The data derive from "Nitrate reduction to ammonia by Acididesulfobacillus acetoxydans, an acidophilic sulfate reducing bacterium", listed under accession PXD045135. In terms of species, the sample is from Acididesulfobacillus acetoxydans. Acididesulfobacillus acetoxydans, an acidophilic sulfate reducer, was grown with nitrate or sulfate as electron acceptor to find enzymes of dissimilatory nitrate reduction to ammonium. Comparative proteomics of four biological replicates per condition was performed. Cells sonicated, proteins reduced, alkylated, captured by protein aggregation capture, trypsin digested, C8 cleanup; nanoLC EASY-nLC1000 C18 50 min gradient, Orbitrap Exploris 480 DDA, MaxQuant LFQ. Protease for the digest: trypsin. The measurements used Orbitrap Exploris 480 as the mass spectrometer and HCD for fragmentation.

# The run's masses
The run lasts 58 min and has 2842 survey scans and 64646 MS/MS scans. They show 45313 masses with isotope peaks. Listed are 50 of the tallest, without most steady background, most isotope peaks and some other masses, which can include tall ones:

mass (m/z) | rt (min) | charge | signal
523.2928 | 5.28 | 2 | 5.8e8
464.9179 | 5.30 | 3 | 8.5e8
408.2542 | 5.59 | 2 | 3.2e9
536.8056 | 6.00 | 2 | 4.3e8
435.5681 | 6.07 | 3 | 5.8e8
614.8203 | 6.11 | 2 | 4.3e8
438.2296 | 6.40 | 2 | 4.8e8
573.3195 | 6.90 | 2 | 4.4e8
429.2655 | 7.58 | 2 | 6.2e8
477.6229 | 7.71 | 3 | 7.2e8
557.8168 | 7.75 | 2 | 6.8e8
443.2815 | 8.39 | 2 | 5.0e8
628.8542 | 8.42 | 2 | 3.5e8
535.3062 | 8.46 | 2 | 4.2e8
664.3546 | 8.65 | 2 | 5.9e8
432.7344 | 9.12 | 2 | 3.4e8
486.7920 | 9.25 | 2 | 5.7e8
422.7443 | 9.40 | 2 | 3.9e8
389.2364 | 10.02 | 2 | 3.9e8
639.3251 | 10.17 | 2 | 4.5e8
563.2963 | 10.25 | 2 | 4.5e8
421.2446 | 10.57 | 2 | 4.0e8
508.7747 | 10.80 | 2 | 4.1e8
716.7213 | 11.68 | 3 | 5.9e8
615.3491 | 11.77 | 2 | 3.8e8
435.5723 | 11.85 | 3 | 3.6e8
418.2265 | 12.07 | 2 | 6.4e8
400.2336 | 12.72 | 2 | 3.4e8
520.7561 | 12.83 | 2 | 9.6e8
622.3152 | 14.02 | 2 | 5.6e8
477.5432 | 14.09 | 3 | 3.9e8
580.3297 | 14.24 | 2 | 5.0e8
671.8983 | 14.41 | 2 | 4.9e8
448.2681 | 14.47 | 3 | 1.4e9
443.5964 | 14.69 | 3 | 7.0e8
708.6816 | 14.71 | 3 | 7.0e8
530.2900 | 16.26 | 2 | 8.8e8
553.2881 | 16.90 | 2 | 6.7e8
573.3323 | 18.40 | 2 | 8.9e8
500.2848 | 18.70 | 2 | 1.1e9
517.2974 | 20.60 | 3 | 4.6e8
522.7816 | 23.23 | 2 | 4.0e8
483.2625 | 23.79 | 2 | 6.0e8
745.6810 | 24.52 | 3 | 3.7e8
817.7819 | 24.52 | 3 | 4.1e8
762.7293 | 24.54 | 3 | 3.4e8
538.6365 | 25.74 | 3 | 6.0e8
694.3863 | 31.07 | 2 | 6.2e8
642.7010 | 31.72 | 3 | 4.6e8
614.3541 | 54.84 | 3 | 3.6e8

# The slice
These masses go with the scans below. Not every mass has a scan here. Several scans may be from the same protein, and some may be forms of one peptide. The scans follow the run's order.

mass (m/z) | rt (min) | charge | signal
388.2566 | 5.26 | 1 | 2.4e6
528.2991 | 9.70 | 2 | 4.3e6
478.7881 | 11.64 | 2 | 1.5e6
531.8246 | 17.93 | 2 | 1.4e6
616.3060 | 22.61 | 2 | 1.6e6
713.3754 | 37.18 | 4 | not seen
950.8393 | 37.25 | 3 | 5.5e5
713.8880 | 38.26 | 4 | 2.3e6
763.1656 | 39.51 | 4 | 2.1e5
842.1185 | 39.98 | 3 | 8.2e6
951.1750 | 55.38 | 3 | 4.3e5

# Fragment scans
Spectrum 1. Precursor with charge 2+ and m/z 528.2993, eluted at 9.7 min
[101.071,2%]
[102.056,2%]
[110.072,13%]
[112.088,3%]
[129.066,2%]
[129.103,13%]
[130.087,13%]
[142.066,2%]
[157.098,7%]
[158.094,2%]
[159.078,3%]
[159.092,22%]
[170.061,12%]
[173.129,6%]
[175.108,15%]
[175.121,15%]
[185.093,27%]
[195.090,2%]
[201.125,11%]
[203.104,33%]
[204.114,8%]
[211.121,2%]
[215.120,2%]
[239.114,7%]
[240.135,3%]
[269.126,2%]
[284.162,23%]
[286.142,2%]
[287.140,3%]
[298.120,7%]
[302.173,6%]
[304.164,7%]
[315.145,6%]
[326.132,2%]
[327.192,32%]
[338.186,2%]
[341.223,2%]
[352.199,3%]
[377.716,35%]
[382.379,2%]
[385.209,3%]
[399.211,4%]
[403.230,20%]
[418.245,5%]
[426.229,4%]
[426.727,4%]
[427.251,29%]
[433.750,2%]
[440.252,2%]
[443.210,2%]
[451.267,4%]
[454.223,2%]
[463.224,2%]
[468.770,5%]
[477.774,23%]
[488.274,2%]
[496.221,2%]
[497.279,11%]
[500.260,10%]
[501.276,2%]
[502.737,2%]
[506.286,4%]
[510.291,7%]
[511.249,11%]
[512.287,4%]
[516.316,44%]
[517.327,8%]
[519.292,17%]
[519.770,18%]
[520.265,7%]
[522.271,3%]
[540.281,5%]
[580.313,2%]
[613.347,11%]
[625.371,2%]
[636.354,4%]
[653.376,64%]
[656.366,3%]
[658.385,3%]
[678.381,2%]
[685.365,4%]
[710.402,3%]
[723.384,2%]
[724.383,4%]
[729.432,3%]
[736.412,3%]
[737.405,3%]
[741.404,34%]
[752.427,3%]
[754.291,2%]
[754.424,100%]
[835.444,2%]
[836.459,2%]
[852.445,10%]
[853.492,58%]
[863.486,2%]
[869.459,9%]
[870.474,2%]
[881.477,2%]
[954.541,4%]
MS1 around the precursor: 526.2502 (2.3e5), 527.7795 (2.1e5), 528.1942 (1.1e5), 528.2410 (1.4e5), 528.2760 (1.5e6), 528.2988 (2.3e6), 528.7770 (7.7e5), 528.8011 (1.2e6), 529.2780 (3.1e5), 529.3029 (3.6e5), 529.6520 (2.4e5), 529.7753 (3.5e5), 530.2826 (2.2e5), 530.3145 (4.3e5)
Peaks accounted for:
175.121 y1 +R
304.164 y2 +E
403.230 y3 +V
516.316 y4 +L
653.376 y5 +H
327.192 y5(2+)
754.424 y6 +T
377.716 y6(2+)
853.492 y7 +V
427.251 y7(2+)
954.541 y8 +T
477.774 y8(2+)
203.104 b2 +TT
302.173 b3 +V
540.281 b5 +TH
752.427 b7 +LV
881.477 b8 +E
158.094 y1-NH3
636.354 y5-NH3
736.412 y6-H2O
737.405 y6-NH3
836.459 y7-NH3
418.245 y7-H2O(2+)
468.770 y8-H2O(2+)
185.093 b2-H2O
284.162 b3-H2O
385.209 b4-H2O
522.271 b5-H2O
175.108 a2
512.287 a5
519.292 p-H2O(2+)
173.129 int. TV-CO
201.125 int. TV
211.121 int. TH-CO
239.114 int. TH
338.186 int. VTH
352.199 int. THL
451.267 int. VTHL
102.056 E immonium
110.072 H immonium
112.088 R-NH3 immonium
Candidate peptides:
- TTVTHLVER, 99%
From: UDP-N-acetylmuramoyl-L-alanyl-D-glutamate--2,6-diaminopimelate ligase (murE, A0A8S0VYC2)
Probable co-eluting peptide: WQQLTSHR (2+, m/z 528.27): b2 315.145, y3 399.211, y4 500.260, y5 613.347, y6 741.404, y7 869.459

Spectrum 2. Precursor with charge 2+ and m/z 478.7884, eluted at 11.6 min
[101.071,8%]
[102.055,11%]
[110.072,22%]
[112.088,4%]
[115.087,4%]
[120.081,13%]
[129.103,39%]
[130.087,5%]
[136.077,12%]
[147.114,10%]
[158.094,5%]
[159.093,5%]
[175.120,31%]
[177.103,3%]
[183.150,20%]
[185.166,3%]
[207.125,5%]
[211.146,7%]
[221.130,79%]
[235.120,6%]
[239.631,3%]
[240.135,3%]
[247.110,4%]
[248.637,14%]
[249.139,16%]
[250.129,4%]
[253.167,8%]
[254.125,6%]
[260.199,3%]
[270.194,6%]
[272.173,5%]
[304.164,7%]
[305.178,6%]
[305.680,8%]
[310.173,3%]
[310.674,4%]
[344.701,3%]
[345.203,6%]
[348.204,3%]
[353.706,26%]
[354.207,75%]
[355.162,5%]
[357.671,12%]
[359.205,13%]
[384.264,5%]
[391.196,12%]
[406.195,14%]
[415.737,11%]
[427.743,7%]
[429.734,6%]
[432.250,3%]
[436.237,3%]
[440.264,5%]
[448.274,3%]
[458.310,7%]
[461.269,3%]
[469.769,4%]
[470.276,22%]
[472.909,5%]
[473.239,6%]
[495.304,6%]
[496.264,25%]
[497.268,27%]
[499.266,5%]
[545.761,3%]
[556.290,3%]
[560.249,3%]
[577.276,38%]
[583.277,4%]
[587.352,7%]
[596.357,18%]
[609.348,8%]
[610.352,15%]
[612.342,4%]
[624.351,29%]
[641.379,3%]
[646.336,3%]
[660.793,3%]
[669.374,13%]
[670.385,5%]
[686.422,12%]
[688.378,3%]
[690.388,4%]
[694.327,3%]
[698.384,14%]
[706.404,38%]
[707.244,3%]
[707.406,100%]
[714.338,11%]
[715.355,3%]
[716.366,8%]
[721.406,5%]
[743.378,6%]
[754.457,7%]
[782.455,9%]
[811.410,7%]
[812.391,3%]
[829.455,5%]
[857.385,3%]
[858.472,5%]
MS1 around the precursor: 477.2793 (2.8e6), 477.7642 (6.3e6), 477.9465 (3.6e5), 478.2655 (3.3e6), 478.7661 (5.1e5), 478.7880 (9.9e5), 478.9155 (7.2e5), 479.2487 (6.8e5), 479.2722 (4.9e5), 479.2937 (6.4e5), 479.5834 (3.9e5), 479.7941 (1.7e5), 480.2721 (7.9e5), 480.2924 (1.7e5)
Peaks accounted for:
175.120 y1 +R
458.310 y4 +GLI
587.352 y5 +E
686.422 y6 +V
499.266 b4
556.290 b5 +G
669.374 b6 +L
782.455 b7 +I
158.094 y1-NH3
384.264 y3-NH3
254.125 b2-NH3
641.379 a6
754.457 a7
470.276 p-NH3(2+)
102.055 E immonium
112.088 R-NH3 immonium
Candidate peptides:
- NRVEGLIR, 90%
From: a variant or close relative of Aldehyde dehydrogenase family (DEACI_3490, A0A8S0WA14)
Probable co-eluting peptide: LRPQEPHWSER (3+, m/z 478.91): b2 270.194, y2 304.164, y3 391.196, b4 495.304, y4 577.276, b5 624.351, y5 714.338, b6 721.406

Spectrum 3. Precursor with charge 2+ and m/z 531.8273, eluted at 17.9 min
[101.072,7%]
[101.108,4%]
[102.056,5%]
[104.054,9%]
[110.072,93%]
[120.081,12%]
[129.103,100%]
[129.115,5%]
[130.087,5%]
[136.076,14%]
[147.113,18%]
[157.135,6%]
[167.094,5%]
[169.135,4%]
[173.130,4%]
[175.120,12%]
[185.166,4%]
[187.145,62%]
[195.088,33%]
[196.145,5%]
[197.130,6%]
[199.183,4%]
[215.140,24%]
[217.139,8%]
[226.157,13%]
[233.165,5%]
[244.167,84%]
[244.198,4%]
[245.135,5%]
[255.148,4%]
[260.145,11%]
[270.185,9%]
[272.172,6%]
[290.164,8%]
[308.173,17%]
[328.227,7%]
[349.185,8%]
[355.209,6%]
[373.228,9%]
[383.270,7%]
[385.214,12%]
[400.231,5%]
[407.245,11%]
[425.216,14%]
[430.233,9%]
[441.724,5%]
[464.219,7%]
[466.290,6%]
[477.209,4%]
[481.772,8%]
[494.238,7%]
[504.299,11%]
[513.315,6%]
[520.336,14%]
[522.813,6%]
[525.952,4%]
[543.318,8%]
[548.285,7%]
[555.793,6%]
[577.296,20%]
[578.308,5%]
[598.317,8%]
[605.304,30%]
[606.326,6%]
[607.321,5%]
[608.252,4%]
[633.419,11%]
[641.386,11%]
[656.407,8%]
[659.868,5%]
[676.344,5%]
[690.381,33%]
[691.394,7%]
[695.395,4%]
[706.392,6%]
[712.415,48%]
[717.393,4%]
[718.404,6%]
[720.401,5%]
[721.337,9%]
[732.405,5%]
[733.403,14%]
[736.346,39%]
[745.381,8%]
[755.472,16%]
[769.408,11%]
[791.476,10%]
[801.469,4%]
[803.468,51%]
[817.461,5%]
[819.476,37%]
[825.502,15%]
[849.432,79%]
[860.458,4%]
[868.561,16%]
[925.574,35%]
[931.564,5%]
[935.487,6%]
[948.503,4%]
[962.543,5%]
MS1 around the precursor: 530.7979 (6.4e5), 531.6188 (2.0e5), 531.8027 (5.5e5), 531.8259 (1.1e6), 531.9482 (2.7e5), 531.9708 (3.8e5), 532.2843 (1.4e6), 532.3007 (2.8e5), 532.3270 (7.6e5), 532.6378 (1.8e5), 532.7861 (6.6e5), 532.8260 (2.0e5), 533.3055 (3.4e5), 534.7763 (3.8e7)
Peaks accounted for:
147.113 y1 +K
244.167 y2 +P
430.233 y4 +GE
543.318 y5 +L
656.407 y6 +L
755.472 y7 +V
868.561 y8 +I
925.574 y9 +G
195.088 b2 +HG
308.173 b3 +I
407.245 b4 +V
520.336 b5 +L
633.419 b6 +L
819.476 b8 +GE
129.103 y1-H2O
130.087 y1-NH3
226.157 y2-H2O
290.164 b3-H2O
801.469 b8-H2O
167.094 a2
522.813 p-H2O(2+)
270.185 int. GIV
383.270 int. GIVL
101.108 K immonium
102.056 E immonium
110.072 H immonium
Candidate peptides:
- HGIVLLGEPK, 90%
From: Nuclease SbcCD subunit D (sbcD, A0A8S0WEC3)
Probable co-eluting peptide: MKLILDSSR (2+, m/z 531.81): y1 175.120, b2 260.145, y3 349.185, b3 373.228, y5 577.296, y6 690.381, y7 803.468, y8 931.564

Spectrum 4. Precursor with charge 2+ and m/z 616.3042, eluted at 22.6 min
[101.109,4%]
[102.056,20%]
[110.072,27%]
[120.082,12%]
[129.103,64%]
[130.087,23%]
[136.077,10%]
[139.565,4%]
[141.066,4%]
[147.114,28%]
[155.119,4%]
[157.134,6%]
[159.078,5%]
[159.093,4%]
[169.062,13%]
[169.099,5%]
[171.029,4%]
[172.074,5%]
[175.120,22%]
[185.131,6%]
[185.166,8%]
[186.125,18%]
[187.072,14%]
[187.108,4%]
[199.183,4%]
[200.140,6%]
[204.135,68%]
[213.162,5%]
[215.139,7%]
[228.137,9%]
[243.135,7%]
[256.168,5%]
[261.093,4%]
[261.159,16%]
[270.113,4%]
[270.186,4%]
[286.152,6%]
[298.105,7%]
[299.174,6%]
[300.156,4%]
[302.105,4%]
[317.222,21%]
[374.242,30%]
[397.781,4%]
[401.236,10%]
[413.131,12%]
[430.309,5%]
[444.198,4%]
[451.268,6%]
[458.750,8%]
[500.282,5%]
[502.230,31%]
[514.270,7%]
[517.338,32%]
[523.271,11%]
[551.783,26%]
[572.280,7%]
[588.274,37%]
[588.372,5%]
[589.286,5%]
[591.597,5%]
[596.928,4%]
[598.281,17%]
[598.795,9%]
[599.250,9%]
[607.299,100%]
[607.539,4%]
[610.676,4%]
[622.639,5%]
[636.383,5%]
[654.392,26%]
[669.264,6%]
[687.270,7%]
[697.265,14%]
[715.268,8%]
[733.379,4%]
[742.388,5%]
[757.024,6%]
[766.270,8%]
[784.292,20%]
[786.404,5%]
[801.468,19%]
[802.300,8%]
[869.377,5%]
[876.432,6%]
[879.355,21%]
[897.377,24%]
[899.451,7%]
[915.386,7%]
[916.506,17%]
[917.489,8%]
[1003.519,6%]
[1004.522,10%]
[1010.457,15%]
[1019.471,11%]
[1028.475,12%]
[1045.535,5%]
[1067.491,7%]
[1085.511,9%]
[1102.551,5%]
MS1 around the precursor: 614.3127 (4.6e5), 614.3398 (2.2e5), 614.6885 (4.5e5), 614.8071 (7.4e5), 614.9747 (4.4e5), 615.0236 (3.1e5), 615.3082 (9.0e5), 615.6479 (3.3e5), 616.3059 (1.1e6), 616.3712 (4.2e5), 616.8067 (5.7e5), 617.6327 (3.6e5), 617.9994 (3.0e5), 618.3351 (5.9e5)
Peaks accounted for:
147.114 y1 +K
204.135 y2 +G
317.222 y3 +L
430.309 y4 +L
517.338 y5 +S
654.392 y6 +H
801.468 y7 +F
401.236 y7(2+)
916.506 y8 +D
458.750 y8(2+)
1045.535 y9 +E
523.271 y9(2+)
1102.551 y10 +G
551.783 y10(2+)
187.072 b2 +EG
715.268 b6
802.300 b7 +S
915.386 b8 +L
1028.475 b9 +L
1085.511 b10 +G
129.103 y1-H2O
130.087 y1-NH3
186.125 y2-H2O
187.108 y2-NH3
636.383 y6-H2O
514.270 y9-H2O(2+)
169.062 b2-H2O
298.105 b3-H2O
413.131 b4-H2O
697.265 b6-H2O
784.292 b7-H2O
897.377 b8-H2O
1010.457 b9-H2O
1067.491 b10-H2O
102.056 a1
159.078 a2
607.299 p-H2O(2+)
451.268 int. HSLL
101.109 K immonium
110.072 H immonium
120.082 F immonium
Candidate peptides:
- EGEDFHSLLGK, 99%
From: Probable transaldolase (tal, A0A8S0X336)

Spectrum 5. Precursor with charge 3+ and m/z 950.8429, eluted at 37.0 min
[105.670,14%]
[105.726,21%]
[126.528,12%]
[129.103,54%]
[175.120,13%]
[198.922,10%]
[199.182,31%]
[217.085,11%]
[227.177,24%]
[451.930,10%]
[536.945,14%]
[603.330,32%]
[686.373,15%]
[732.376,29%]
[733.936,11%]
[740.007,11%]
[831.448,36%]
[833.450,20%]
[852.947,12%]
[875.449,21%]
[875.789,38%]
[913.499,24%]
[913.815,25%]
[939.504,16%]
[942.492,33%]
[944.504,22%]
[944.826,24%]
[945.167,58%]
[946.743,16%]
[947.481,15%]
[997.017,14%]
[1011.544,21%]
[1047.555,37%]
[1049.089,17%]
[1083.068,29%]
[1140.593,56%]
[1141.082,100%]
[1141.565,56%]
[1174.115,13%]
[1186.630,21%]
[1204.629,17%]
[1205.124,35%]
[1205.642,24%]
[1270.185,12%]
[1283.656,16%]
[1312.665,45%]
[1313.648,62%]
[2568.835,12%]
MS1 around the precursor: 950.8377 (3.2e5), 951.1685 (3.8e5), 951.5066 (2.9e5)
Peaks accounted for:
175.120 y1 +R
603.330 y5
732.376 y6 +E
831.448 y7 +V
1186.630 y10 +QNL
997.017 y17(2+)
1047.555 y18(2+) +T
1083.068 y19(2+) +A
1140.593 y20(2+) +D
1204.629 y21(2+) +K
1312.665 y23(2+) +SE
875.449 y23(3+)
227.177 b2 +LL
686.373 b6
1283.656 y11-H2O
199.182 a2
944.826 p-H2O(3+)
945.167 p-NH3(3+)
875.789 y23(3+) isotope
1205.124 y21(2+) isotope
Candidate peptides:
- LLSEKDATAIRGFFDQNLVEPVTMR, 90%
From: Glutaredoxin-related protein (DEACI_1336, A0A8S0W7Q1)

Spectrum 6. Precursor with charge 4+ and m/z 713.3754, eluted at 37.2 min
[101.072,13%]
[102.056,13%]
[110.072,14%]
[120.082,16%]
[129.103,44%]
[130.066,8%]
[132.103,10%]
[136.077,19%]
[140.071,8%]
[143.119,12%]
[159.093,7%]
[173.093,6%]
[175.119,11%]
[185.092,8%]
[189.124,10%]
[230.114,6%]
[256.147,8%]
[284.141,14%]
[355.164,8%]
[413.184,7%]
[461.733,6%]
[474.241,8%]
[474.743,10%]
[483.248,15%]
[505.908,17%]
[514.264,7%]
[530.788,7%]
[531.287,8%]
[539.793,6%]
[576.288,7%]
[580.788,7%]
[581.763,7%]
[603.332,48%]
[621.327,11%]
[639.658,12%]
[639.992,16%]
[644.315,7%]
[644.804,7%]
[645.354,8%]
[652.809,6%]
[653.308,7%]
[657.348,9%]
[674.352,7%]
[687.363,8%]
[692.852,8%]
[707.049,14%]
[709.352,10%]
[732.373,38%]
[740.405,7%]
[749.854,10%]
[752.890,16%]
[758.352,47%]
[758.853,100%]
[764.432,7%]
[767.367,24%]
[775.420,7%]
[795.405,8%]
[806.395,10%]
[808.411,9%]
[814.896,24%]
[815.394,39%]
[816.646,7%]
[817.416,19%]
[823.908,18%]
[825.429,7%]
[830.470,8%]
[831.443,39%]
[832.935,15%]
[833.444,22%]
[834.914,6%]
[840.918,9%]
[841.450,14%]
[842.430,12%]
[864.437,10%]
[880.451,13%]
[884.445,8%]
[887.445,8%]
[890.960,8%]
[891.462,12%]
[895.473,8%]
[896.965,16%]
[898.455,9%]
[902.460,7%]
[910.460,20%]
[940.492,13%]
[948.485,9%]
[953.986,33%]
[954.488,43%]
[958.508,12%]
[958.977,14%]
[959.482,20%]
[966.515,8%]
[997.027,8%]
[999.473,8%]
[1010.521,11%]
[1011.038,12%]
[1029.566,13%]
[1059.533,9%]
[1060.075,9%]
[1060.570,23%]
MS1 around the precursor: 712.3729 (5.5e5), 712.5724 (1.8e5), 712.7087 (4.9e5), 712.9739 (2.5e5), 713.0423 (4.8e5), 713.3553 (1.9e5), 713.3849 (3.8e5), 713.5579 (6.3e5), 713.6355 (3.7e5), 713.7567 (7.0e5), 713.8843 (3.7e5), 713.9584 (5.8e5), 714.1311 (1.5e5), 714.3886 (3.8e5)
The same neutral mass as scan 5, in a different charge state and at about the same time. Shared peaks include scan 5's y1, y5, y6, y7 and y17(2+).
Peaks accounted for:
175.119 y1 +R
603.332 y5
732.373 y6 +E
831.443 y7 +V
997.027 y17(2+)
775.420 b14(2+)
832.935 b15(2+) +D
896.965 b16(2+) +Q
953.986 b17(2+) +N
1010.521 b18(2+) +L
1060.075 b19(2+) +V
707.049 b19(3+)
101.072 Q immonium
102.056 E immonium
120.082 F immonium
833.444 b15(2+) isotope
954.488 b17(2+) isotope
Candidate peptides:
- LLSEKDATAIRGFFDQNLVEPVTMR, 90%
From: Glutaredoxin-related protein (DEACI_1336, A0A8S0W7Q1)

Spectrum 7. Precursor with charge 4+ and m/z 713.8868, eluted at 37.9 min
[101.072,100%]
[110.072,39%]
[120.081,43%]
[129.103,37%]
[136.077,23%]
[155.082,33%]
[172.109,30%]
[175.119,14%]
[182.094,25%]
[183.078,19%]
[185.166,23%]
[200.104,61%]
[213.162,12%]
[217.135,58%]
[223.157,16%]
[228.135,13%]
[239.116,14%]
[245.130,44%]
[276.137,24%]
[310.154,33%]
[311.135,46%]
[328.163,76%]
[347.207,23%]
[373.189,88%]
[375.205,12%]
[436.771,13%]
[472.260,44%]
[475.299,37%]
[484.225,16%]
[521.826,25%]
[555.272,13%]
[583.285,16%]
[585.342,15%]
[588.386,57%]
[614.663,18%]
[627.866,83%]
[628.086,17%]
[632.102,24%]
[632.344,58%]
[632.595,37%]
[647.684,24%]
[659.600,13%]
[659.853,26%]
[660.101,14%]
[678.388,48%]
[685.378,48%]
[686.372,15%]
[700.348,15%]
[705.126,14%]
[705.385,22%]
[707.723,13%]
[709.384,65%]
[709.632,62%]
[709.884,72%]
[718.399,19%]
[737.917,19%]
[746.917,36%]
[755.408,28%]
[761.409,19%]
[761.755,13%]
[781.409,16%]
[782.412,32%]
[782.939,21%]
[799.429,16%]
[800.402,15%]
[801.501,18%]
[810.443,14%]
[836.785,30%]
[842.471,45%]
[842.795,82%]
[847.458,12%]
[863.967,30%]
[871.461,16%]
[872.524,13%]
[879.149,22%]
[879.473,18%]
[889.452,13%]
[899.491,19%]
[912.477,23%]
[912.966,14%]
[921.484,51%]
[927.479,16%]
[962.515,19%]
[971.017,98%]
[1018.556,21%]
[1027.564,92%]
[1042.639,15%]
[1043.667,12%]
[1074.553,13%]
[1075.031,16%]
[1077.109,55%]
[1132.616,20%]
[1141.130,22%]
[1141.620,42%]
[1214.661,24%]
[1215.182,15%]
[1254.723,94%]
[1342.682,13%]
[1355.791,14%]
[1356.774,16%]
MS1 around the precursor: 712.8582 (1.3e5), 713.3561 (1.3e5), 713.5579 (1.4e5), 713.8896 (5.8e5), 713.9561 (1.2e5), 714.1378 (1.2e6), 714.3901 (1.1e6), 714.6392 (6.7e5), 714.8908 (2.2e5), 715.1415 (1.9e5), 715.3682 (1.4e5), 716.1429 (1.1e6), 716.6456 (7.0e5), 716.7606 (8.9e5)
Peaks accounted for:
175.119 y1 +R
347.207 y3 +TA
475.299 y4 +K
588.386 y5 +L
801.501 y7 +NV
872.524 y8 +A
436.771 y8(2+)
1042.639 y10 +GL
521.826 y10(2+)
1254.723 y12 +PD
627.866 y12(2+)
1355.791 y13 +T
678.388 y13(2+)
746.917 y14(2+) +H
863.967 y16(2+) +YA
921.484 y17(2+) +D
614.663 y17(3+)
971.017 y18(2+) +V
647.684 y18(3+)
1027.564 y19(2+) +I
685.378 y19(3+)
1077.109 y20(2+) +V
718.399 y20(3+)
1141.130 y21(2+) +Q
1214.661 y22(2+) +F
842.471 y23(3+) +P
632.102 y23(4+)
200.104 b2 +QA
328.163 b3 +Q
700.348 b6 +PFQ
799.429 b7 +V
737.917 y14-H2O(2+)
912.477 y17-H2O(2+)
912.966 y17-NH3(2+)
962.515 y18-NH3(2+)
1018.556 y19-H2O(2+)
1132.616 y21-NH3(2+)
182.094 b2-H2O
183.078 b2-NH3
310.154 b3-H2O
311.135 b3-NH3
781.409 b7-H2O
1342.682 b12-H2O
1074.553 b20-H2O(2+)
1075.031 b20-NH3(2+)
101.072 a1
172.109 a2
709.384 p-H2O(4+)
709.632 p-NH3(4+)
185.166 int. VI-CO
213.162 int. VI
217.135 int. PF-CO
228.135 int. QV
239.116 int. HT
245.130 int. PF
276.137 int. FQ
373.189 int. QPF
375.205 int. FQV
472.260 int. PFQV
585.342 int. PFQVI
110.072 H immonium
120.081 F immonium
136.077 Y immonium
709.884 p-NH3(4+) isotope
Candidate peptides:
- QAQPFQVIVDYAHTPDGLANVLKTAR, 99%
From: UDP-N-acetylmuramoyl-L-alanyl-D-glutamate--2,6-diaminopimelate ligase (murE, A0A8S0VYC2)

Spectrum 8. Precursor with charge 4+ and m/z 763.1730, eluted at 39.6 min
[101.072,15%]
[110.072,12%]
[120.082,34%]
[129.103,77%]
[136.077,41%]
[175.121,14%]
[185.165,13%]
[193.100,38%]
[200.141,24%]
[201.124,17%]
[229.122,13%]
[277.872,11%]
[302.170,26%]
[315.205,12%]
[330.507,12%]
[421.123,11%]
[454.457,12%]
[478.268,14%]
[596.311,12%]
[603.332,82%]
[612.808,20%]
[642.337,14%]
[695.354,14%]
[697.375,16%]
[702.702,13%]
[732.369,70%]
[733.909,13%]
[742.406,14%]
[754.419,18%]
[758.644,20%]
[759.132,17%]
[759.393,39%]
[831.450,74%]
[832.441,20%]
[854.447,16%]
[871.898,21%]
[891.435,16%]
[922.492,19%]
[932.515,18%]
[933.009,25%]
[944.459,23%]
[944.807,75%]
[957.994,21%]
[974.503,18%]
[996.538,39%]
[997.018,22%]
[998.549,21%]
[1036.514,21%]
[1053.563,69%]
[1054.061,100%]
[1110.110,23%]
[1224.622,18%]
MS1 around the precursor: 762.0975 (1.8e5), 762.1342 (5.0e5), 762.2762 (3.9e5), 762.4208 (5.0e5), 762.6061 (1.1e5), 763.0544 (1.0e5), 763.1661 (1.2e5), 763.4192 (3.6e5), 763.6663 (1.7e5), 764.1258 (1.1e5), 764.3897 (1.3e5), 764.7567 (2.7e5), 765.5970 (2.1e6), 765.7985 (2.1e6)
Compared with scan 5, the neutral mass is about 199.16 Da heavier. Shared peaks include scan 5's y1, y5, y6, y7 and y17(2+).
Peaks accounted for:
175.121 y1 +R
603.332 y5
302.170 y5(2+)
732.369 y6 +E
831.450 y7 +V
997.018 y17(2+)
200.141 b2 +AK
932.515 b17(2+)
996.538 b18(2+) +Q
1053.563 b19(2+) +N
702.702 b19(3+)
1110.110 b20(2+) +L
642.337 y11-H2O(2+)
758.644 p-H2O(4+)
101.072 Q immonium
120.082 F immonium
933.009 b17(2+) isotope
1054.061 b19(2+) isotope
Candidate peptides:
- AKLLSEKDATAIRGFFDQNLVEPVTMR, 90%
From: Glutaredoxin-related protein (DEACI_1336, A0A8S0W7Q1)

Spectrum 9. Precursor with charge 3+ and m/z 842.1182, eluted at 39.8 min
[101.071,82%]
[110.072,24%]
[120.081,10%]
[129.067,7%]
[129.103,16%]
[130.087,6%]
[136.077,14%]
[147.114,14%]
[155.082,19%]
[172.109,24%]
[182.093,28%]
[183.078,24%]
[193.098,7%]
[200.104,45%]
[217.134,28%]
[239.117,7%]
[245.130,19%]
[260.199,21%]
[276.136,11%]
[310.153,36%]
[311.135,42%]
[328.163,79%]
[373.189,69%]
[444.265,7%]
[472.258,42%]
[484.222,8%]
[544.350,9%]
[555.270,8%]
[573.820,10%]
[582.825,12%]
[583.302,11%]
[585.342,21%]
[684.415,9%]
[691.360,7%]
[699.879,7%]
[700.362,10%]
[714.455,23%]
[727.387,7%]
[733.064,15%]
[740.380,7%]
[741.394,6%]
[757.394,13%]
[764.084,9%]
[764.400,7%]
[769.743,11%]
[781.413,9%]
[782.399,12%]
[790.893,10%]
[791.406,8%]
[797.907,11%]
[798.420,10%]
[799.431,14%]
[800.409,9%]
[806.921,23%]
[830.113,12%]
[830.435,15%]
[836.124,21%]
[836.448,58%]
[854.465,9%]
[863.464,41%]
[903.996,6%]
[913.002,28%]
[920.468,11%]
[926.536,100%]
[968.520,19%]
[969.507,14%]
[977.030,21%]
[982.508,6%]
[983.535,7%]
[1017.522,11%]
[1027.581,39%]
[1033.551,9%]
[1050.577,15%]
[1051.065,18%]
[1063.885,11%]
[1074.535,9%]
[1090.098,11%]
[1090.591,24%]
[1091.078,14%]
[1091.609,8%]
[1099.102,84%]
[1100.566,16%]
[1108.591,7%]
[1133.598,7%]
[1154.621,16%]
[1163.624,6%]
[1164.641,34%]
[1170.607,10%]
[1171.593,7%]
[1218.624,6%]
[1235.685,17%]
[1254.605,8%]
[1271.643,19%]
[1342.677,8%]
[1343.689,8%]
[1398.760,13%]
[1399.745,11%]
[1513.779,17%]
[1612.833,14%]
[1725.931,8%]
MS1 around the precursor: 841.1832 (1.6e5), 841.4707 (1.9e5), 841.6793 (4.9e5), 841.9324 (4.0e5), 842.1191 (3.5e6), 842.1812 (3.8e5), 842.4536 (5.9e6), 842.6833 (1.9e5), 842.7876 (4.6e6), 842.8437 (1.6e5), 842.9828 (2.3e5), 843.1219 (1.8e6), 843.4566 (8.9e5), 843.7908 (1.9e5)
Relative to scan 7, this peptide measures about 328.19 Da lighter. Shared peaks include that scan's b2 and b3. Moved by the same mass: scan 7's y4 to 147.114 (y1 here), y5 to 260.199 (y2 here), y8 to 544.350 (y5 here), y10 to 714.455 (y7 here), y12 to 926.536 (y9 here).
Peaks accounted for:
147.114 y1 +K
260.199 y2 +L
544.350 y5 +ANV
714.455 y7 +GL
926.536 y9 +PD
1027.581 y10 +T
1164.641 y11 +H
582.825 y11(2+)
1235.685 y12 +A
1398.760 y13 +Y
699.879 y13(2+)
1513.779 y14 +D
757.394 y14(2+)
1612.833 y15 +V
806.921 y15(2+)
1725.931 y16 +I
863.464 y16(2+)
913.002 y17(2+) +V
977.030 y18(2+) +Q
1050.577 y19(2+) +F
1099.102 y20(2+) +P
733.064 y20(3+)
799.431 y22(3+) +AQ
200.104 b2 +QA
328.163 b3 +Q
129.103 y1-H2O
130.087 y1-NH3
573.820 y11-H2O(2+)
691.360 y13-NH3(2+)
797.907 y15-H2O(2+)
798.420 y15-NH3(2+)
854.465 y16-H2O(2+)
903.996 y17-H2O(2+)
968.520 y18-NH3(2+)
1090.098 y20-H2O(2+)
1090.591 y20-NH3(2+)
1154.621 y21-NH3(2+)
182.093 b2-H2O
183.078 b2-NH3
310.153 b3-H2O
311.135 b3-NH3
781.413 b7-H2O
782.399 b7-NH3
1108.591 b10-H2O
1271.643 b11-H2O
1342.677 b12-H2O
1343.689 b12-NH3
740.380 b13-H2O(2+)
790.893 b14-H2O(2+)
791.406 b14-NH3(2+)
1017.522 b19-H2O(2+)
1074.535 b20-H2O(2+)
101.071 a1
172.109 a2
836.124 p-H2O(3+)
836.448 p-NH3(3+)
217.134 int. PF-CO
239.117 int. HT
245.130 int. PF
276.136 int. FQ
373.189 int. QPF
472.258 int. PFQV
585.342 int. PFQVI
684.415 int. PFQVIV
110.072 H immonium
120.081 F immonium
136.077 Y immonium
Candidate peptides:
- QAQPFQVIVDYAHTPDGLANVLK, 99%
From: UDP-N-acetylmuramoyl-L-alanyl-D-glutamate--2,6-diaminopimelate ligase (murE, A0A8S0VYC2)

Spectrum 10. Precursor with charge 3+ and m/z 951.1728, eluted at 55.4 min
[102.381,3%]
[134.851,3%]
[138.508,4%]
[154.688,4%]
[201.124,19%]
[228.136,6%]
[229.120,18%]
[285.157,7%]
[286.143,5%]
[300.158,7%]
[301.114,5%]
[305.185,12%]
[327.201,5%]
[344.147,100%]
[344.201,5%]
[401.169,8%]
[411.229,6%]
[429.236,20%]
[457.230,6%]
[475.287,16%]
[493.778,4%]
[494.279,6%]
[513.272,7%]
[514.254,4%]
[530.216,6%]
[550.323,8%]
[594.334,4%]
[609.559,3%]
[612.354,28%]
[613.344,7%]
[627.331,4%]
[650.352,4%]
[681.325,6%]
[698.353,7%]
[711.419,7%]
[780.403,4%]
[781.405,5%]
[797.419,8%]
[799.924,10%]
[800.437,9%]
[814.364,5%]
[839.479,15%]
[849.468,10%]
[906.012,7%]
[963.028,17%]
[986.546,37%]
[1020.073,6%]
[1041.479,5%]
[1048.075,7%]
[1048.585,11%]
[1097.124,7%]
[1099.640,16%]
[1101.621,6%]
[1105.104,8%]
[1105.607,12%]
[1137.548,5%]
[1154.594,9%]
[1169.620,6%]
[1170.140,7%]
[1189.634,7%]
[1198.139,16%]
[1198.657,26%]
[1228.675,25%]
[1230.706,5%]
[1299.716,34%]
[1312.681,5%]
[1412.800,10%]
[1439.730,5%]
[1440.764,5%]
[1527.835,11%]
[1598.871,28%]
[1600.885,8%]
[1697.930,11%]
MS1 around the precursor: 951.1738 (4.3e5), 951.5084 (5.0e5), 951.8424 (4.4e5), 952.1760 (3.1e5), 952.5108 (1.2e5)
Peaks accounted for:
305.185 y3 +GTK
475.287 y5 +GL
612.354 y6 +H
711.419 y7 +V
839.479 y8 +Q
986.546 y9 +F
493.778 y9(2+)
1099.640 y10 +I
550.323 y10(2+)
1228.675 y11 +E
1299.716 y12 +A
650.352 y12(2+)
1412.800 y13 +I
1527.835 y14 +D
1598.871 y15 +A
799.924 y15(2+)
1697.930 y16 +V
849.468 y16(2+)
906.012 y17(2+) +L
963.028 y18(2+) +N
1048.075 y20(2+) +GL
1105.104 y21(2+) +N
1169.620 y22(2+) +E
1198.139 y23(2+) +G
229.120 b2 +LD
344.147 b3 +D
457.230 b4 +I
514.254 b5 +G
814.364 b8 +ENG
1041.479 b10 +LN
1154.594 b11 +L
1439.730 b14 +VAD
594.334 y6-H2O
1189.634 y23-NH3(2+)
1137.548 b11-NH3
201.124 a2
429.236 a4
228.136 int. LN
285.157 int. NGL
286.143 int. DIG
300.158 int. IGE
301.114 int. GEN
401.169 int. DDIG
1048.585 y20(2+) isotope
1105.607 y21(2+) isotope
Candidate peptides:
- LDDIGENGLNLVADIAEIFQVHGLGTK, 99%
From: Probable transaldolase (tal, A0A8S0X336)

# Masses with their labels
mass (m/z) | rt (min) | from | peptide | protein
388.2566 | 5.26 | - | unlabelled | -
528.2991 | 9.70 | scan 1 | TTVTHLVER | murE
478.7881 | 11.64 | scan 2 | NRVEGLIR | a variant or close relative of Aldehyde dehydrogenase family (A0A8S0WA14)
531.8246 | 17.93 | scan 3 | HGIVLLGEPK | sbcD
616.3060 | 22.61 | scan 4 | EGEDFHSLLGK | tal
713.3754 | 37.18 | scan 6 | LLSEKDATAIRGFFDQNLVEPVTMR | Glutaredoxin-related protein (A0A8S0W7Q1)
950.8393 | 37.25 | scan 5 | LLSEKDATAIRGFFDQNLVEPVTMR | Glutaredoxin-related protein (A0A8S0W7Q1)
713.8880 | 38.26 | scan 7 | QAQPFQVIVDYAHTPDGLANVLKTAR | murE
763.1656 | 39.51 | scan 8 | AKLLSEKDATAIRGFFDQNLVEPVTMR | Glutaredoxin-related protein (A0A8S0W7Q1)
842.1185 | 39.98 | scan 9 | QAQPFQVIVDYAHTPDGLANVLK | murE
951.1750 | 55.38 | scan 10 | LDDIGENGLNLVADIAEIFQVHGLGTK | tal

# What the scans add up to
- Scans 1, 7 and 9: 3 peptides of UDP-N-acetylmuramoyl-L-alanyl-D-glutamate--2,6-diaminopimelate ligase (murE, A0A8S0VYC2). These scans cover residues 123-131 and 348-373 of its 502 residues.
- Scans 4 and 10: 2 peptides of Probable transaldolase (tal, A0A8S0X336). These scans cover residues 35-45 and 133-159 of its 215 residues.
- Scans 5, 6 and 8: 2 peptides of Glutaredoxin-related protein (DEACI_1336, A0A8S0W7Q1). These scans cover residues 2-28 of its 149 residues.